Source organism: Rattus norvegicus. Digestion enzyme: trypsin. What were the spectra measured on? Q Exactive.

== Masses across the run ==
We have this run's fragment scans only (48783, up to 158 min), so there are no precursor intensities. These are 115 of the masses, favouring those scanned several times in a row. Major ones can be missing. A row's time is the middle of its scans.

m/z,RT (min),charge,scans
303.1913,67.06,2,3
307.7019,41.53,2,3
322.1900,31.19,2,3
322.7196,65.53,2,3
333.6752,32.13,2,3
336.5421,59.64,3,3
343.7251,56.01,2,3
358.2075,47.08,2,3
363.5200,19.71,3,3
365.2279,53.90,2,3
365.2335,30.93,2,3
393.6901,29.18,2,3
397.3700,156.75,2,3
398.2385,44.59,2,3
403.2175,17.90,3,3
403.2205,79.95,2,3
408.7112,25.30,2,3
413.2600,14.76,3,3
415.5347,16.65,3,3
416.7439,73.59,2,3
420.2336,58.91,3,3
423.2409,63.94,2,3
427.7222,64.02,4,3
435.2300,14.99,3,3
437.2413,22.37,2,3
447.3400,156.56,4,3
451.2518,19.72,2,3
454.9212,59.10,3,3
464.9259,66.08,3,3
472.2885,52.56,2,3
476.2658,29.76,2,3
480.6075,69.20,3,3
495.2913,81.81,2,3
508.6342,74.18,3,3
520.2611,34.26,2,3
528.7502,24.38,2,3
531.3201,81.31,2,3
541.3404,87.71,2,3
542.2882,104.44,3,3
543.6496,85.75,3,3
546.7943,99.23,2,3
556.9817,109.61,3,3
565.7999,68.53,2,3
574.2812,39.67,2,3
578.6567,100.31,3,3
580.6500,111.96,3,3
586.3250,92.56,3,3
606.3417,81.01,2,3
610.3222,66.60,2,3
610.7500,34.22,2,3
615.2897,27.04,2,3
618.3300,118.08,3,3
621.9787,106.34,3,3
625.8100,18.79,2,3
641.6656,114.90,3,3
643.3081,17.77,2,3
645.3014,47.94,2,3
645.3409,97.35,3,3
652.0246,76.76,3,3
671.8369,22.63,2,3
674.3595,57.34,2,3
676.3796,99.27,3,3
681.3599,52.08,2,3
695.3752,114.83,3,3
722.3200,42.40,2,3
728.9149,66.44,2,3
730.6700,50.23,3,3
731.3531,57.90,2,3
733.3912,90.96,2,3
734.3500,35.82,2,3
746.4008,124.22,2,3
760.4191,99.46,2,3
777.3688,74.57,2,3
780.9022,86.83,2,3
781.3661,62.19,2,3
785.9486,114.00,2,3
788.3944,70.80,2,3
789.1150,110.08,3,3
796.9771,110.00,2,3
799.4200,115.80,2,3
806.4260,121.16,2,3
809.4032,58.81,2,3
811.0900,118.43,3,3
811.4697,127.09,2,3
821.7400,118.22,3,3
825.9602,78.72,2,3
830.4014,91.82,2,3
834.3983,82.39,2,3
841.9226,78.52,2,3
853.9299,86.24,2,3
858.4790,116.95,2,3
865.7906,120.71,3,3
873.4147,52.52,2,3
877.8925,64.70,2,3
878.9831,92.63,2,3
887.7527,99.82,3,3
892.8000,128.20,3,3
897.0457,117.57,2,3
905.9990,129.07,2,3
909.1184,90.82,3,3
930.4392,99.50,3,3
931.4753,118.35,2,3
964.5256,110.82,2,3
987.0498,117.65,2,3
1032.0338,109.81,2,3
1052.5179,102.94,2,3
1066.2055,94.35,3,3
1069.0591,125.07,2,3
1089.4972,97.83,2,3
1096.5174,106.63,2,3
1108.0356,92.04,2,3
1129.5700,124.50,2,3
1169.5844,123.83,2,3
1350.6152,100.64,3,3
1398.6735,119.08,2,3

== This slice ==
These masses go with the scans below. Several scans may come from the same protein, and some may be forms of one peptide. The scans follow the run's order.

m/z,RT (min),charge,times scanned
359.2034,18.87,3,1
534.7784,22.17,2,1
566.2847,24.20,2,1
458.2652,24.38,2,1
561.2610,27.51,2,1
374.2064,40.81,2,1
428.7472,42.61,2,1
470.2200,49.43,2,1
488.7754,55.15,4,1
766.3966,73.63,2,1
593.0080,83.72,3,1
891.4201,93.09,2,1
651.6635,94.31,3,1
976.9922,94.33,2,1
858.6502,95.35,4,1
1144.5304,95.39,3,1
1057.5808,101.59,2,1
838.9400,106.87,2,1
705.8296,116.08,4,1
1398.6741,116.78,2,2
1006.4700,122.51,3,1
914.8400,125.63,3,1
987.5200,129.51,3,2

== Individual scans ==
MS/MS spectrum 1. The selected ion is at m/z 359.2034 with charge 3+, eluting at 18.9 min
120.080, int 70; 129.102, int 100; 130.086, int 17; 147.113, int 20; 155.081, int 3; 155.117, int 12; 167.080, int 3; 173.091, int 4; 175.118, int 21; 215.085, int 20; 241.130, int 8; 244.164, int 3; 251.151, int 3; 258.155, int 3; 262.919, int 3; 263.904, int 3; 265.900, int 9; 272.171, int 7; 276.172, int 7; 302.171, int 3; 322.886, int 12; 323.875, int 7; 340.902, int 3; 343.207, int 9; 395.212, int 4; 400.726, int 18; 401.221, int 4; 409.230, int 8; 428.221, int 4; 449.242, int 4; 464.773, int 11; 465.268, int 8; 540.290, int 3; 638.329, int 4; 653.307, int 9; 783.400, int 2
Assignments:
175.118 y1 +R
272.171 y2 +P
343.207 y5++ +KER
400.726 y6++ +D
464.773 y7++ +K
276.172 b2 +FK
540.290 y4-NH3
783.400 y6-NH3
258.155 b2-H2O
120.080 immonium F
Rank 1: FKDKERPR (confidence 98%)
Protein: Insulin-degrading enzyme (Ide, P35559)

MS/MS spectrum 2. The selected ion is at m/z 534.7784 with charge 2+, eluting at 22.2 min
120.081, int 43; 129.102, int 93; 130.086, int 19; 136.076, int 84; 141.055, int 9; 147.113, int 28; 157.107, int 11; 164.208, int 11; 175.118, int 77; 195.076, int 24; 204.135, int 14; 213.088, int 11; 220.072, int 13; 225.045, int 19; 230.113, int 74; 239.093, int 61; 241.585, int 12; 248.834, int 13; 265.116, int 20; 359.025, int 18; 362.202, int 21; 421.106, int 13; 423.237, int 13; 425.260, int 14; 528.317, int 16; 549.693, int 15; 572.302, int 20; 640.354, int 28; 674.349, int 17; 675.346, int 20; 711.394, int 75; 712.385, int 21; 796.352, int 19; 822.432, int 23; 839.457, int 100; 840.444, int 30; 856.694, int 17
Assignments:
175.118 y1 +R
425.260 y3 +HI
640.354 y5 +SQ
711.394 y6 +A
839.457 y7 +Q
230.113 b2 +TQ
157.107 y1-H2O
822.432 y7-NH3
213.088 b2-NH3
Rank 1: TQQASQHIR (confidence 99%)
Protein: La-related protein 7 (Larp7, Q5XI01)

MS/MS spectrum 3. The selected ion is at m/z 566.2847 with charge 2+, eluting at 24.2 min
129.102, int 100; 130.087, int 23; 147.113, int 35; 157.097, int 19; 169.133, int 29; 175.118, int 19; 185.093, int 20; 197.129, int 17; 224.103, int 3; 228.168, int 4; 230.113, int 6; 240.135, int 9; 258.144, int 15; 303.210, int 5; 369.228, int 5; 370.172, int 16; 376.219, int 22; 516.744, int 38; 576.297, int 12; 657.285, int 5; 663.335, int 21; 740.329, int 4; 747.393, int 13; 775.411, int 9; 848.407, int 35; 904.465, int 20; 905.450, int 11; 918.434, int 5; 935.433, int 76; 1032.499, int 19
Assignments:
147.113 y1 +K
376.219 y3 +TQ
576.297 y5 +AE
663.335 y6 +S
848.407 y8 +GQ
935.433 y9 +S
1032.499 y10 +P
516.744 y10++
197.129 b2 +VP
129.102 y1-H2O
130.087 y1-NH3
258.144 y2-NH3
918.434 y9-NH3
169.133 a2
157.097 int PS-CO
185.093 int PS
230.113 int TQ
370.172 int PSGQ
Rank 1: VPSGQSAETQK (confidence 99%)
Protein: N-alpha-acetyltransferase 50 (Naa50, A0A8I5ZQ10)

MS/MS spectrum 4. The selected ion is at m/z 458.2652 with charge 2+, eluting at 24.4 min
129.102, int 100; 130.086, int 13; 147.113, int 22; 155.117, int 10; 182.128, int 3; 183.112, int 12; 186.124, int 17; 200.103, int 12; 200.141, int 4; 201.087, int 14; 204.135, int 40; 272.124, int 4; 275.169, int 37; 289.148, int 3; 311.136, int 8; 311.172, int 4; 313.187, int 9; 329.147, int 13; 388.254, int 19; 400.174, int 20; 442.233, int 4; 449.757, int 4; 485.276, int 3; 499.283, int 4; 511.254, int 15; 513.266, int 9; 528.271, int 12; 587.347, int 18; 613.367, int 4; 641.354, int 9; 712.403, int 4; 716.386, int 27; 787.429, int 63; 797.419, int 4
Assignments:
147.113 y1 +K
204.135 y2 +G
275.169 y3 +A
388.254 y4 +I
587.347 y6 +AQ
716.386 y7 +E
787.429 y8 +A
200.141 b2 +KA
528.271 b5 +EAQ
641.354 b6 +I
712.403 b7 +A
129.102 y1-H2O
130.086 y1-NH3
186.124 y2-H2O
499.283 y5-NH3
182.128 b2-H2O
183.112 b2-NH3
311.172 b3-H2O
511.254 b5-NH3
613.367 a6
449.757 prec-NH3++
200.103 int AQ
201.087 int AE
272.124 int AEA
311.136 int EAQ-H2O
313.187 int AQI
329.147 int EAQ
Rank 1: KAEAQIAGK (confidence 99%)
Protein: Aspartate aminotransferase, mitochondrial (Got2, P00507)

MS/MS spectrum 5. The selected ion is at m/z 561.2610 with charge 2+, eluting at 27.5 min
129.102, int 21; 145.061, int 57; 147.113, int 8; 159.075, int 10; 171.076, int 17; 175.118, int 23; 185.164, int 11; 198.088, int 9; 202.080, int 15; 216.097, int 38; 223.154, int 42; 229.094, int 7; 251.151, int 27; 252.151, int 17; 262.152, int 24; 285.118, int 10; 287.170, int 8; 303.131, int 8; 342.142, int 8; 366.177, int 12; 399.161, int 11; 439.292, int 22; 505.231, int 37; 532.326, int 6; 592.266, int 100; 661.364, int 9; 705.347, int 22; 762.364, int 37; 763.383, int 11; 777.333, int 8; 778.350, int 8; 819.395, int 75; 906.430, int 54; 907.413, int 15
Assignments:
175.118 y1 +R
262.152 y2 +S
505.231 y5 +GGE
592.266 y6 +S
705.347 y7 +L
762.364 y8 +G
819.395 y9 +G
906.430 y10 +S
145.061 b2 +SG
216.097 b3 +A
303.131 b4 +S
198.088 b3-H2O
285.118 b4-H2O
342.142 b5-H2O
399.161 b6-H2O
159.075 int AS
202.080 int SGG
Rank 1: SGASGGLSGGESR (confidence 99%)
Protein: Centromere protein V (Cenpv, D4A9A3)

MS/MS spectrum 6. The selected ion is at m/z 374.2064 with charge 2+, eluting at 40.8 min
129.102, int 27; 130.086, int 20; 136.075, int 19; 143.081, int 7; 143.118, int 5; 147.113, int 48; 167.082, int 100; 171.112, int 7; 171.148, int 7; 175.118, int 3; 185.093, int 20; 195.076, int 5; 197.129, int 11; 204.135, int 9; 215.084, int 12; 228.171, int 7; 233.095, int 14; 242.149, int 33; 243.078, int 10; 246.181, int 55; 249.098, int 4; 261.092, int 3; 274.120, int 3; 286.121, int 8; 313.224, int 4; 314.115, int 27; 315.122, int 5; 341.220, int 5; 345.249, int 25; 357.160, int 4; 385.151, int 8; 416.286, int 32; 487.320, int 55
Assignments:
147.113 y1 +K
246.181 y2 +V
345.249 y3 +V
416.286 y4 +A
487.320 y5 +A
261.092 b2 +EM
129.102 y1-H2O
130.086 y1-NH3
228.171 y2-H2O
243.078 b2-H2O
314.115 b3-H2O
385.151 b4-H2O
233.095 a2
143.081 int AA
143.118 int AV-CO
171.112 int AV
242.149 int AAV
274.120 int MAA
341.220 int AAVV
Rank 1: EMAAVVK (confidence 99%)
Protein: Aspartate aminotransferase, mitochondrial (Got2, P00507)

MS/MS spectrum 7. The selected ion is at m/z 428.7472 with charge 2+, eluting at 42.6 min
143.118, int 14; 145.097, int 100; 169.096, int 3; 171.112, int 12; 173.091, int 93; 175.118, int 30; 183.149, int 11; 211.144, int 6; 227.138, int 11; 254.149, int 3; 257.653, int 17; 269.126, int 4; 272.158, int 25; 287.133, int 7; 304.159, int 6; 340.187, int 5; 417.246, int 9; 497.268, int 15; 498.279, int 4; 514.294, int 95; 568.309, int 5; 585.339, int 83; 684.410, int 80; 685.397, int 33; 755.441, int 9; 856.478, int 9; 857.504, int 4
Assignments:
175.118 y1 +R
304.159 y2 +E
417.246 y3 +I
514.294 y4 +P
257.653 y4++
585.339 y5 +A
684.410 y6 +V
755.441 y7 +A
173.091 b2 +TA
272.158 b3 +V
287.133 y2-NH3
497.268 y4-NH3
568.309 y5-NH3
254.149 b3-H2O
145.097 a2
143.118 int AV-CO
169.096 int AP
171.112 int AV
183.149 int PI-CO
211.144 int PI
340.187 int PIE
Rank 1: TAVAPIER (confidence 99%)
Protein: ADP/ATP translocase 1 (Slc25a4, Q05962) (or a close relative)

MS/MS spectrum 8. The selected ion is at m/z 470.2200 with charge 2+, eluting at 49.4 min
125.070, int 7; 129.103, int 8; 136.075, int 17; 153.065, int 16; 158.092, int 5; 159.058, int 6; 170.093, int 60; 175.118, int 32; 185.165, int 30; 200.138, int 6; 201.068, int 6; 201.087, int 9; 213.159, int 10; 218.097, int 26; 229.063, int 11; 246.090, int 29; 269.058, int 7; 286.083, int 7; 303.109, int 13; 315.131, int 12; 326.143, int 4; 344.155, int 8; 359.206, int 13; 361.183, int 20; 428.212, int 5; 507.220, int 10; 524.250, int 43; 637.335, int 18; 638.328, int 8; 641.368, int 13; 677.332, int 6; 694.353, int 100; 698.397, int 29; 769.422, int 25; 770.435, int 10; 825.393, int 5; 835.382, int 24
Assignments:
175.118 y1 +R
361.183 y3 +GE
524.250 y4 +Y
637.335 y5 +L
694.353 y6 +G
825.393 y7 +M
246.090 b2 +NM
303.109 b3 +G
158.092 y1-NH3
344.155 y3-NH3
507.220 y4-NH3
677.332 y6-NH3
229.063 b2-NH3
286.083 b3-NH3
218.097 a2
136.075 immonium Y
Rank 1: NMGLYGER (confidence 99%)
Protein: Aspartate aminotransferase, mitochondrial (Got2, P00507)

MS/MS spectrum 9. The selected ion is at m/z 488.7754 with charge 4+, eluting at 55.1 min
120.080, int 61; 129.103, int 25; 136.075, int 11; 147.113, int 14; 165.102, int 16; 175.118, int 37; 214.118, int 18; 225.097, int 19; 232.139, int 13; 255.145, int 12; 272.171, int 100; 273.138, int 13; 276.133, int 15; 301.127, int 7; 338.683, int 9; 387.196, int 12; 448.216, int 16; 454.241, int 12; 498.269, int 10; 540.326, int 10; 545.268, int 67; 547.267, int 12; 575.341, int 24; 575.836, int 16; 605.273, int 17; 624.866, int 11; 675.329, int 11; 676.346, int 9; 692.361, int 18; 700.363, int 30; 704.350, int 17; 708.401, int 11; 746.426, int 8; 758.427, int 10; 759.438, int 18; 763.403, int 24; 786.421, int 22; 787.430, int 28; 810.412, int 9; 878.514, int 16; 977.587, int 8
Assignments:
175.118 y1 +R
272.171 y2 +P
498.269 y4 +PE
708.401 y6 +PI
575.341 y10++
624.866 y11++ +V
746.426 y14++ +SGV
605.273 b6
704.350 b7 +V
255.145 y2-NH3
676.346 a7
Rank 1: VSHHSGVVALTRPIPEPR (confidence 90%)
Protein: Fibulin-1 (Fbln1, B1WC21)

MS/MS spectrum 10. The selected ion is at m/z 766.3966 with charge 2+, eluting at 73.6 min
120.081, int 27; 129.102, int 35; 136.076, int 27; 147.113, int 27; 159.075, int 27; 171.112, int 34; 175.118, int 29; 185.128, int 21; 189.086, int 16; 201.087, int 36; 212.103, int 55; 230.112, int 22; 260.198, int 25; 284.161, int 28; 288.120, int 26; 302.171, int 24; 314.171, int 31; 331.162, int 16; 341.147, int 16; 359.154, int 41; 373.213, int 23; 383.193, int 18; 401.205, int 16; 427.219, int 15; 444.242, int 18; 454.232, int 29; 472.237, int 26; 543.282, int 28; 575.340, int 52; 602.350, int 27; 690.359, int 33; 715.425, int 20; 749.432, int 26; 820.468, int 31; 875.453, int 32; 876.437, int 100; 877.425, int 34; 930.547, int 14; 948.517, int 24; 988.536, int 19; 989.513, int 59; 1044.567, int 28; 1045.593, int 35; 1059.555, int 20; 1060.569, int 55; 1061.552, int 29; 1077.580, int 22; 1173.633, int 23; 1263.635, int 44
Assignments:
147.113 y1 +K
260.198 y2 +L
575.340 y5 +SEV
690.359 y6 +N[Deamidated]
876.437 y8 +GE
989.513 y9 +L
1060.569 y10 +A
1173.633 y11 +L
159.075 b2 +AS
230.112 b3 +A
359.154 b4 +E
472.237 b5 +L
543.282 b6 +A
129.102 y1-H2O
401.205 y7-H2O++
212.103 b3-H2O
341.147 b4-H2O
454.232 b5-H2O
331.162 a4
444.242 a5
171.112 int LG
185.128 int LA
201.087 int AE
288.120 int SAE
314.171 int AEL
Rank 1: ASAELALGEN[Deamidated]SEVLK (confidence 99%)
Protein: Aspartate aminotransferase, mitochondrial (Got2, P00507)

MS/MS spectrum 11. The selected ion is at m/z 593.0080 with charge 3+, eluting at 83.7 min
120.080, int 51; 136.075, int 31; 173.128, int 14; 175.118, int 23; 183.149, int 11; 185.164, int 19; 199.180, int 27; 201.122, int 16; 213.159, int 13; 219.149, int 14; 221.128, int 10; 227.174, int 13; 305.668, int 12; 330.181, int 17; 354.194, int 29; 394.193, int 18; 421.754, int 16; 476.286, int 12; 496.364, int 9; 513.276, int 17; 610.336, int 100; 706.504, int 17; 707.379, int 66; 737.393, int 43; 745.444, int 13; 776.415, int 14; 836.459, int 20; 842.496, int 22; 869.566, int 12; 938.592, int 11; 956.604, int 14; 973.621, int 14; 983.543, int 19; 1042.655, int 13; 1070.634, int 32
Assignments:
175.118 y1 +R
513.276 y5
610.336 y6 +P
305.668 y6++
707.379 y7 +P
354.194 y7++
227.174 b2 +IL
496.364 b4 +IR
706.504 b6 +PL
869.566 b7 +Y
956.604 b8 +S
1070.634 b9 +N
938.592 b8-H2O
199.180 a2
136.075 immonium Y
Rank 1: ILIRPLYSNPPLN[Ammonia-loss]GAR (confidence 70%)
Protein: Aspartate aminotransferase, mitochondrial (Got2, P00507), if the peptide is right

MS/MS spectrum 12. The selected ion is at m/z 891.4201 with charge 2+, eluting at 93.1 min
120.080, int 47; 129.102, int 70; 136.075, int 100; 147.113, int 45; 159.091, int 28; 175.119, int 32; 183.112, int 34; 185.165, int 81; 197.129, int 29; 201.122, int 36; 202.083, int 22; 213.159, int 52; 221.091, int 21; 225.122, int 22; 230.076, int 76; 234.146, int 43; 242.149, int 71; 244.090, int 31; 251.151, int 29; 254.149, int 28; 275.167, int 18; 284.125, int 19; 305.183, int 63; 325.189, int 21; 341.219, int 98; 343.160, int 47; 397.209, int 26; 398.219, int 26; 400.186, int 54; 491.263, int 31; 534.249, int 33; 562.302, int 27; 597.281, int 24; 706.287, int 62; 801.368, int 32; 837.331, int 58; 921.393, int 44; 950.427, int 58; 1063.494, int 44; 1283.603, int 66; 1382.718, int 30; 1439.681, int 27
Assignments:
147.113 y1 +K
305.183 y3 +SA
534.249 y5 +ND
706.287 y7 +GD
837.331 y8 +M
950.427 y9 +L
1063.494 y10 +L
1283.603 y12 +GY
1439.681 y14 +GV
230.076 b2 +ND
343.160 b3 +L
400.186 b4 +G
129.102 y1-H2O
201.122 y2-NH3
202.083 a2
221.091 int GY
136.075 immonium Y
Rank 1: NDLGVGYLLMGDNDSAK (confidence 99%)
Protein: Aspartate-beta-hydroxylase (Asph, A0ABK0M848)

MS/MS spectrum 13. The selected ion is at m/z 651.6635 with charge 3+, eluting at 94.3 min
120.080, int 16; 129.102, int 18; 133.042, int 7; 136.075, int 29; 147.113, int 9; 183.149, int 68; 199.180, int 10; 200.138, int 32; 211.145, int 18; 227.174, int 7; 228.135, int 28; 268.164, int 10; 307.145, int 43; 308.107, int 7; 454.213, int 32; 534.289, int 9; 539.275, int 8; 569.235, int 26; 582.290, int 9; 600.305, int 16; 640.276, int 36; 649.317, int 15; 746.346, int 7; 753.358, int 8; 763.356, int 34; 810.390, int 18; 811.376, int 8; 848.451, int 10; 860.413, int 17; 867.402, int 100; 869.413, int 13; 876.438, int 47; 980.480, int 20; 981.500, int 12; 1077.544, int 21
Assignments:
147.113 y1 +K
307.145 y2 +C[Carbamidomethyl]
454.213 y3 +F
569.235 y4 +D
640.276 y5 +A
753.358 y6 +L
810.390 y7 +G
867.402 y8 +G
980.480 y9 +I
1077.544 y10 +P
539.275 y10++
228.135 b2 +NL
600.305 b5 +DKE
763.356 b6 +Y
876.438 b7 +L
129.102 y1-H2O
582.290 b5-H2O
746.346 b6-NH3
200.138 a2
848.451 a7
183.149 int LP-CO
211.145 int LP
268.164 int PIG
308.107 int FC[Carbamidomethyl]
534.289 int KEYL
120.080 immonium F
133.042 immonium C(cam)
136.075 immonium Y
Rank 1: NLDKEYLPIGGLADFC[Carbamidomethyl]K (confidence 99%)
Protein: Aspartate aminotransferase, mitochondrial (Got2, P00507)

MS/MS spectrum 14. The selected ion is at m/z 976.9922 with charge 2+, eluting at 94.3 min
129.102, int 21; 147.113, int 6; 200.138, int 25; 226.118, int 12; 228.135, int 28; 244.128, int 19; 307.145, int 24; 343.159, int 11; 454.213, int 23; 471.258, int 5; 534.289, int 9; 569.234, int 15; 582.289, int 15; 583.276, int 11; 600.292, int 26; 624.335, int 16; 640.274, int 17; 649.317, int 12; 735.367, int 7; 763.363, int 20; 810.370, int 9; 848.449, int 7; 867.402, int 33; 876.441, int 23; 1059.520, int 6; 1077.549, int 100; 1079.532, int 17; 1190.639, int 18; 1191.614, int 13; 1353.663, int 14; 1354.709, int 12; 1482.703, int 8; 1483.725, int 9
The same neutral mass as scan 13, in a different charge state and at about the same time. Recurring here: scan 13's b7, y1, y2, y3, y4, y5, y8 and y10.
Assignments:
147.113 y1 +K
307.145 y2 +C[Carbamidomethyl]
454.213 y3 +F
569.234 y4 +D
640.274 y5 +A
810.370 y7 +GL
867.402 y8 +G
1077.549 y10 +PI
1190.639 y11 +L
1353.663 y12 +Y
1482.703 y13 +E
228.135 b2 +NL
343.159 b3 +D
471.258 b4 +K
600.292 b5 +E
763.363 b6 +Y
876.441 b7 +L
129.102 y1-H2O
1059.520 y10-H2O
582.289 b5-H2O
583.276 b5-NH3
200.138 a2
735.367 a6
848.449 a7
244.128 int DK
534.289 int KEYL
Rank 1: NLDKEYLPIGGLADFC[Carbamidomethyl]K (confidence 99%)
Protein: Aspartate aminotransferase, mitochondrial (Got2, P00507)

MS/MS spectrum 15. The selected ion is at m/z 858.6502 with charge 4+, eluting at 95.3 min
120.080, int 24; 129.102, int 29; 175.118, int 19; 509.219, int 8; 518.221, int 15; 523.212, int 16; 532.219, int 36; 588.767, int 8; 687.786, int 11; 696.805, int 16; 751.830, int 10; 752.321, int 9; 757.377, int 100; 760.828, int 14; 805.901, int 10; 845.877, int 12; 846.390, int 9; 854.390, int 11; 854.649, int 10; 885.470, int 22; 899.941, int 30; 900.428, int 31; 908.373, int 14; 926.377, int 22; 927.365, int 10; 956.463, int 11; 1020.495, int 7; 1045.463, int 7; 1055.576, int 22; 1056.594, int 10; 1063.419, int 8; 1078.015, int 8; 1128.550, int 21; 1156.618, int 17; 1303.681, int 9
Assignments:
175.118 y1 +R
757.377 y6
885.470 y7 +K
1055.576 y9 +GL
1156.618 y10 +T
1303.681 y11 +F
805.901 y13++ +FC[Carbamidomethyl]
899.941 y15++ +GM
956.463 y16++ +I
1020.495 y17++ +Q
1078.015 y18++ +D
1128.550 y19++ +T
926.377 b8
1063.419 b9 +H
532.219 b9++
588.767 b10++ +I
696.805 b12++ +TD
760.828 b13++ +Q
845.877 b15++ +IG
908.373 b8-H2O
523.212 b9-H2O++
687.786 b12-H2O++
751.830 b13-H2O++
752.321 b13-NH3++
854.390 prec-NH3++++
120.080 immonium F
Rank 1: EGSSHNWQHITDQIGMFC[Carbamidomethyl]FTGLKPEQVER (confidence 99%)
Protein: Aspartate aminotransferase, mitochondrial (Got2, P00507)

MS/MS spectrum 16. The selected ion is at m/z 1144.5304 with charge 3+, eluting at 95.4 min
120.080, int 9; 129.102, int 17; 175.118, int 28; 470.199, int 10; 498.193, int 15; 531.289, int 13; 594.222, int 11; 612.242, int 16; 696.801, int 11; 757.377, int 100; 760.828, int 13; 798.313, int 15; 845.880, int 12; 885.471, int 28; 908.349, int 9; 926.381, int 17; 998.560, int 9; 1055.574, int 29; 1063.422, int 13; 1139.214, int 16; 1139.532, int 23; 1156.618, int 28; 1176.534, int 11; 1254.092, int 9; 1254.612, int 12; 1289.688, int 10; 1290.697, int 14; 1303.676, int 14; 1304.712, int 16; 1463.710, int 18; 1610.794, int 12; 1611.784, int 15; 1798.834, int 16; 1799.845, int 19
Same neutral mass as scan 15, at another charge and at about the same time. Shared peaks include that scan's b13++, b15++, y1, y6, y7, y9, y10 and y11.
Assignments:
175.118 y1 +R
531.289 y4 +QVE
757.377 y6 +PE
885.471 y7 +K
998.560 y8 +L
1055.574 y9 +G
1156.618 y10 +T
1303.676 y11 +F
1463.710 y12 +C[Carbamidomethyl]
1610.794 y13 +F
1798.834 y15 +GM
498.193 b5
612.242 b6 +N
798.313 b7 +W
926.381 b8 +Q
1063.422 b9 +H
1176.534 b10 +I
696.801 b12++ +TD
760.828 b13++ +Q
845.880 b15++ +IG
594.222 b6-H2O
908.349 b8-H2O
470.199 a5
120.080 immonium F
1611.784 y13 isotope
1799.845 y15 isotope
Rank 1: EGSSHNWQHITDQIGMFC[Carbamidomethyl]FTGLKPEQVER (confidence 99%)
Protein: Aspartate aminotransferase, mitochondrial (Got2, P00507)

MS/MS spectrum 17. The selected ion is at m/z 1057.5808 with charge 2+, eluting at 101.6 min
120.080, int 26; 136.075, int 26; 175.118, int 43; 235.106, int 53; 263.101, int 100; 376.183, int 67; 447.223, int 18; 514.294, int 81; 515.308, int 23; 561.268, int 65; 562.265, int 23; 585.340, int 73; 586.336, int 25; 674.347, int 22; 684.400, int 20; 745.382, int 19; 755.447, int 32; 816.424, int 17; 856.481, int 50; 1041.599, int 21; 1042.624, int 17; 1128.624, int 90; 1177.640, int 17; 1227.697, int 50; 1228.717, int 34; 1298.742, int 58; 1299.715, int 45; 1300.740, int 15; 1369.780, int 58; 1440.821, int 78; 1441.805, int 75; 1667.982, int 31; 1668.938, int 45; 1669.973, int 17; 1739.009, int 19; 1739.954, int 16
Compared with scan 7, this peptide measures about 1257.67 Da heavier. The peaks in common include that scan's y1, y4, y5, y6 and y7.
Assignments:
175.118 y1 +R
514.294 y4 +PIE
585.340 y5 +A
684.400 y6 +V
755.447 y7 +A
856.481 y8 +T
1041.599 y9 +K[Carbamidomethyl]
1128.624 y10 +S
1227.697 y11 +V
1298.742 y12 +A
1369.780 y13 +A
1440.821 y14 +A
1739.009 y18
263.101 b2 +DF
376.183 b3 +L
447.223 b4 +A
561.268 b6 +GG
674.347 b7 +I
745.382 b8 +A
816.424 b9 +A
235.106 a2
120.080 immonium F
Rank 1: DFLAGGIAAAVSK[Carbamidomethyl]TAVAPIER (confidence 90%)
Protein: ADP/ATP translocase 1 (Slc25a4, Q05962)

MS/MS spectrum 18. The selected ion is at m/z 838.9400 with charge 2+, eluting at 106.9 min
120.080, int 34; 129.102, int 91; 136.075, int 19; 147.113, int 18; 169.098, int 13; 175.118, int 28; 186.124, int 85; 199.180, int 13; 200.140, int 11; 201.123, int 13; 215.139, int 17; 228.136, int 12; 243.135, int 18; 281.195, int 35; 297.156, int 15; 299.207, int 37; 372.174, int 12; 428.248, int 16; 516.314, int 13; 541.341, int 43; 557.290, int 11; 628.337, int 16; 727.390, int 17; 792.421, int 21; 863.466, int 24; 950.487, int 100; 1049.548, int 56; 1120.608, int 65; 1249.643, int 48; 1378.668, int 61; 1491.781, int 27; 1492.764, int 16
Assignments:
175.118 y1 +R
516.314 y4 +ELV
792.421 y6 +FE
863.466 y7 +A
950.487 y8 +S
1049.548 y9 +V
1120.608 y10 +A
1249.643 y11 +E
1378.668 y12 +E
1491.781 y13 +I
186.124 b2 +GK
299.207 b3 +I
428.248 b4 +E
557.290 b5 +E
628.337 b6 +A
727.390 b7 +V
169.098 b2-NH3
281.195 b3-H2O
215.139 int IE-CO
243.135 int IE
372.174 int IEE
120.080 immonium F
Rank 1: GKIEEAVSAFEELVR (confidence 99%)
Protein: Aspartate-beta-hydroxylase (Asph, A0ABK0M848)

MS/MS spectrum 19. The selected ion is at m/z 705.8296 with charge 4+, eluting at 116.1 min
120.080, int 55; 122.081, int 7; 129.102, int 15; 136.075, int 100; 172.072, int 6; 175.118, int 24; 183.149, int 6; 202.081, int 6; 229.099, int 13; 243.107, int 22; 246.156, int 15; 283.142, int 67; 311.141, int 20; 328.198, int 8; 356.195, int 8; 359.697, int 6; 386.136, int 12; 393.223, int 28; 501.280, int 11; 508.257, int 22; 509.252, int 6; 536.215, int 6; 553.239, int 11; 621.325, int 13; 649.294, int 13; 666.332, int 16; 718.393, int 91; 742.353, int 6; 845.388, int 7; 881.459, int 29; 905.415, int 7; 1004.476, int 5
Assignments: no ion series assigned
Rank 1: none found

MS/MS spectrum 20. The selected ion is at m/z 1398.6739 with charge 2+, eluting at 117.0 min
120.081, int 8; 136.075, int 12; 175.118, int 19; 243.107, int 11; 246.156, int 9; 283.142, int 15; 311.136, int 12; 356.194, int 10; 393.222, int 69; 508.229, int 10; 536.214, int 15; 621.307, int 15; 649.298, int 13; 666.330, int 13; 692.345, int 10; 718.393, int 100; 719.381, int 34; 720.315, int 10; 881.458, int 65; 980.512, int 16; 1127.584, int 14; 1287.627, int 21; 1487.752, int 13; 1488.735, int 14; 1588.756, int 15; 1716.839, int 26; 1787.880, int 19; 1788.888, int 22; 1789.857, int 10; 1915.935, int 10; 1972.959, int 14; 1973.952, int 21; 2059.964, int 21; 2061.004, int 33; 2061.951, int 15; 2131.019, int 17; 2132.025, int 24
Assignments:
175.118 y1 +R
246.156 y2 +A
393.222 y3 +F
718.393 y6 +PLD
881.458 y7 +Y
980.512 y8 +V
1127.584 y9 +F
1287.627 y10 +C[Carbamidomethyl]
1487.752 y12 +SL
1588.756 y13 +T
1716.839 y15 +GA
1787.880 y16 +A
1972.959 y19 +GGA
2059.964 y20 +S
2131.019 y21 +A
311.136 b2 +YF
666.330 b6
1915.935 b20
536.214 b5-NH3
649.298 b6-NH3
2061.951 b21-NH3
283.142 a2
243.107 int AGN
356.194 int AGNL
120.081 immonium F
136.075 immonium Y
1788.888 y16 isotope
1973.952 y19 isotope
2132.025 y21 isotope
Rank 1: YFAGNLASGGAAGATSLC[Carbamidomethyl]FVYPLDFAR (confidence 99%)
Protein: ADP/ATP translocase 1 (Slc25a4, Q05962) (or a close relative)

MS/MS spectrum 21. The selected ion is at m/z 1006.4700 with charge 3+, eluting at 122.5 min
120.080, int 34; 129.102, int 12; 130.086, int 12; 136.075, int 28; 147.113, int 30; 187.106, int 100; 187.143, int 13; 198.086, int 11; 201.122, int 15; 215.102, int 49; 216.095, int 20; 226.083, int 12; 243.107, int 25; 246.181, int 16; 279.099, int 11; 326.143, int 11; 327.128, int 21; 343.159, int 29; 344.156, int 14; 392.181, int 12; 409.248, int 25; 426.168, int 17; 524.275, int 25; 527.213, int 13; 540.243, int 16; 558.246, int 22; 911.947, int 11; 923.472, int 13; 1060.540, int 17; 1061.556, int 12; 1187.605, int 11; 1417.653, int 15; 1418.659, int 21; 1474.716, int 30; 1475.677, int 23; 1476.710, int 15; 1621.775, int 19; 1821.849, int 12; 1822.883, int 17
Assignments: no ion series assigned
Rank 1: unassigned

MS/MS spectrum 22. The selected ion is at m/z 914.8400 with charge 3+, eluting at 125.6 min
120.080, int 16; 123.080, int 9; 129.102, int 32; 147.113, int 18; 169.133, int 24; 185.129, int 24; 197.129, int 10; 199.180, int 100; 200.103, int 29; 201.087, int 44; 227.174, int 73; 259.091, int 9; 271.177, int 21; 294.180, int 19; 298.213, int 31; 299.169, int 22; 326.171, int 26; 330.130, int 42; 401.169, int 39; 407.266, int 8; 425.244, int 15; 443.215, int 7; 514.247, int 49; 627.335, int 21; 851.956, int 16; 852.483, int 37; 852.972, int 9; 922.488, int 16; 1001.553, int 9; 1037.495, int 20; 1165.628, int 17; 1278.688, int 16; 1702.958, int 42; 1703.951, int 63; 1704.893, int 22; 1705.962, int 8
Assignments:
147.113 y1 +K
294.180 y2 +F
407.266 y3 +L
922.488 y8
1037.495 y9 +D
1165.628 y10 +K
1278.688 y11 +L
1702.958 y15
851.956 y15++
227.174 b2 +II
298.213 b3 +A
627.335 b6 +EEA
129.102 y1-H2O
1001.553 b20-NH3++
199.180 a2
169.133 int VP-CO
185.129 int IA
197.129 int VP
200.103 int AAG
201.087 int AE
259.091 int EE
326.171 int PVE
330.130 int AEE
401.169 int AEEA
443.215 int IAEE
120.080 immonium F
1703.951 y15 isotope
Rank 1: IIAEEAIAAGVPVEVLKDSLGEELFK selected as M+2 (confidence 90%)
Protein: Guanylate cyclase soluble subunit alpha-1 (Gucy1a1, P19686)

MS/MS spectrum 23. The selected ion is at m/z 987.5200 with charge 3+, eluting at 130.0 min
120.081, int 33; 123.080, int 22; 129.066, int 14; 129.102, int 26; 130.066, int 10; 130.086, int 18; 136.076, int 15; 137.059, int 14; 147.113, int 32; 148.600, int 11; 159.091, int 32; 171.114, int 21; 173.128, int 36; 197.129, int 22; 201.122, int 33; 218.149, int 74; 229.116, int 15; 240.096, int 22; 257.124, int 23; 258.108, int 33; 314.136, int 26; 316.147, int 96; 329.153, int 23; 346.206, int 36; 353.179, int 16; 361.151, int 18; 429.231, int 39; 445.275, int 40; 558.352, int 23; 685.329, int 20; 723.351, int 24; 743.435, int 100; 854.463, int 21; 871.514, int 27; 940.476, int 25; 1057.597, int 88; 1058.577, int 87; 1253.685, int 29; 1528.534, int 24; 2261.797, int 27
Assignments:
147.113 y1 +K
218.149 y2 +A
346.206 y3 +Q
445.275 y4 +V
558.352 y5 +I
743.435 y7 +GQ
201.122 b2 +TV
316.147 b3 +D
429.231 b4 +L
129.102 y1-H2O
130.086 y1-NH3
854.463 y8-NH3
173.128 a2
229.116 int DL
257.124 int QQ
314.136 int PSE
361.151 int LC[Carbamidomethyl]S
120.081 immonium F
159.091 immonium W
Rank 1: TVDLLC[Carbamidomethyl]SIFPSEVAQQLWQGQIVQAK selected as M+2 (confidence 85%)
Protein: Guanylate cyclase soluble subunit alpha-1 (Gucy1a1, P19686)

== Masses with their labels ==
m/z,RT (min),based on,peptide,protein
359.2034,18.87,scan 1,FKDKERPR,Ide
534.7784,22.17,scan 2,TQQASQHIR,Larp7
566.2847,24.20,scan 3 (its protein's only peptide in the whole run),VPSGQSAETQK,Naa50 (rests on one peptide)
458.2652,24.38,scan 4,KAEAQIAGK,Got2
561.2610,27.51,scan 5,SGASGGLSGGESR,Cenpv
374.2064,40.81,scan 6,EMAAVVK,Got2
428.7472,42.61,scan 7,TAVAPIER,Slc25a4 (or a close relative)
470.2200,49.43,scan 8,NMGLYGER,Got2
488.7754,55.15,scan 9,VSHHSGVVALTRPIPEPR,Fbln1
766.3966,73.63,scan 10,ASAELALGEN[Deamidated]SEVLK,Got2
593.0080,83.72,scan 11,ILIRPLYSNPPLN[Ammonia-loss]GAR (uncertain),"Got2, if the peptide is right"
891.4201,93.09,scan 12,NDLGVGYLLMGDNDSAK,Asph
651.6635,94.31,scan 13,NLDKEYLPIGGLADFC[Carbamidomethyl]K,Got2
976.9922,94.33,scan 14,NLDKEYLPIGGLADFC[Carbamidomethyl]K,Got2
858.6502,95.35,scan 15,EGSSHNWQHITDQIGMFC[Carbamidomethyl]FTGLKPEQVER,Got2
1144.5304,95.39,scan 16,EGSSHNWQHITDQIGMFC[Carbamidomethyl]FTGLKPEQVER,Got2
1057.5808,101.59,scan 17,DFLAGGIAAAVSK[Carbamidomethyl]TAVAPIER,Slc25a4
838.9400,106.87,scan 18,GKIEEAVSAFEELVR,Asph
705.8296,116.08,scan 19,no label,-
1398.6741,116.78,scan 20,YFAGNLASGGAAGATSLC[Carbamidomethyl]FVYPLDFAR,Slc25a4 (or a close relative)
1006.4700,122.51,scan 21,no label,-
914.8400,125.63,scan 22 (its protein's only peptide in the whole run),IIAEEAIAAGVPVEVLKDSLGEELFK selected as M+2,Gucy1a1 (rests on one peptide)
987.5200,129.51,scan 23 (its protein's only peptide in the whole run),TVDLLC[Carbamidomethyl]SIFPSEVAQQLWQGQIVQAK selected as M+2,Gucy1a1 (rests on one peptide)

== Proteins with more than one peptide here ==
- Scans 4, 6, 8, 10, 13, 14, 15 and 16: 6 peptides of Aspartate aminotransferase, mitochondrial (Got2, P00507). These scans cover residues 82-122, 228-234, 280-287 and 365-393 of its 430 residues. Scan 11 may belong here too.
- Scans 7, 17 and 20: 3 peptides of ADP/ATP translocase 1 (Slc25a4, Q05962). These scans cover residues 11-31 and 112-138 of its 298 residues. 2 of the peptides could also come from a close relative.
- Scans 12 and 18: 2 peptides of Aspartate-beta-hydroxylase (Asph, A0ABK0M848). These scans cover residues 349-363 and 452-468 of its 752 residues.
- Scans 22 and 23: 2 peptides of Guanylate cyclase soluble subunit alpha-1 (Gucy1a1, P19686). These scans cover residues 116-141 and 449-474 of its 690 residues.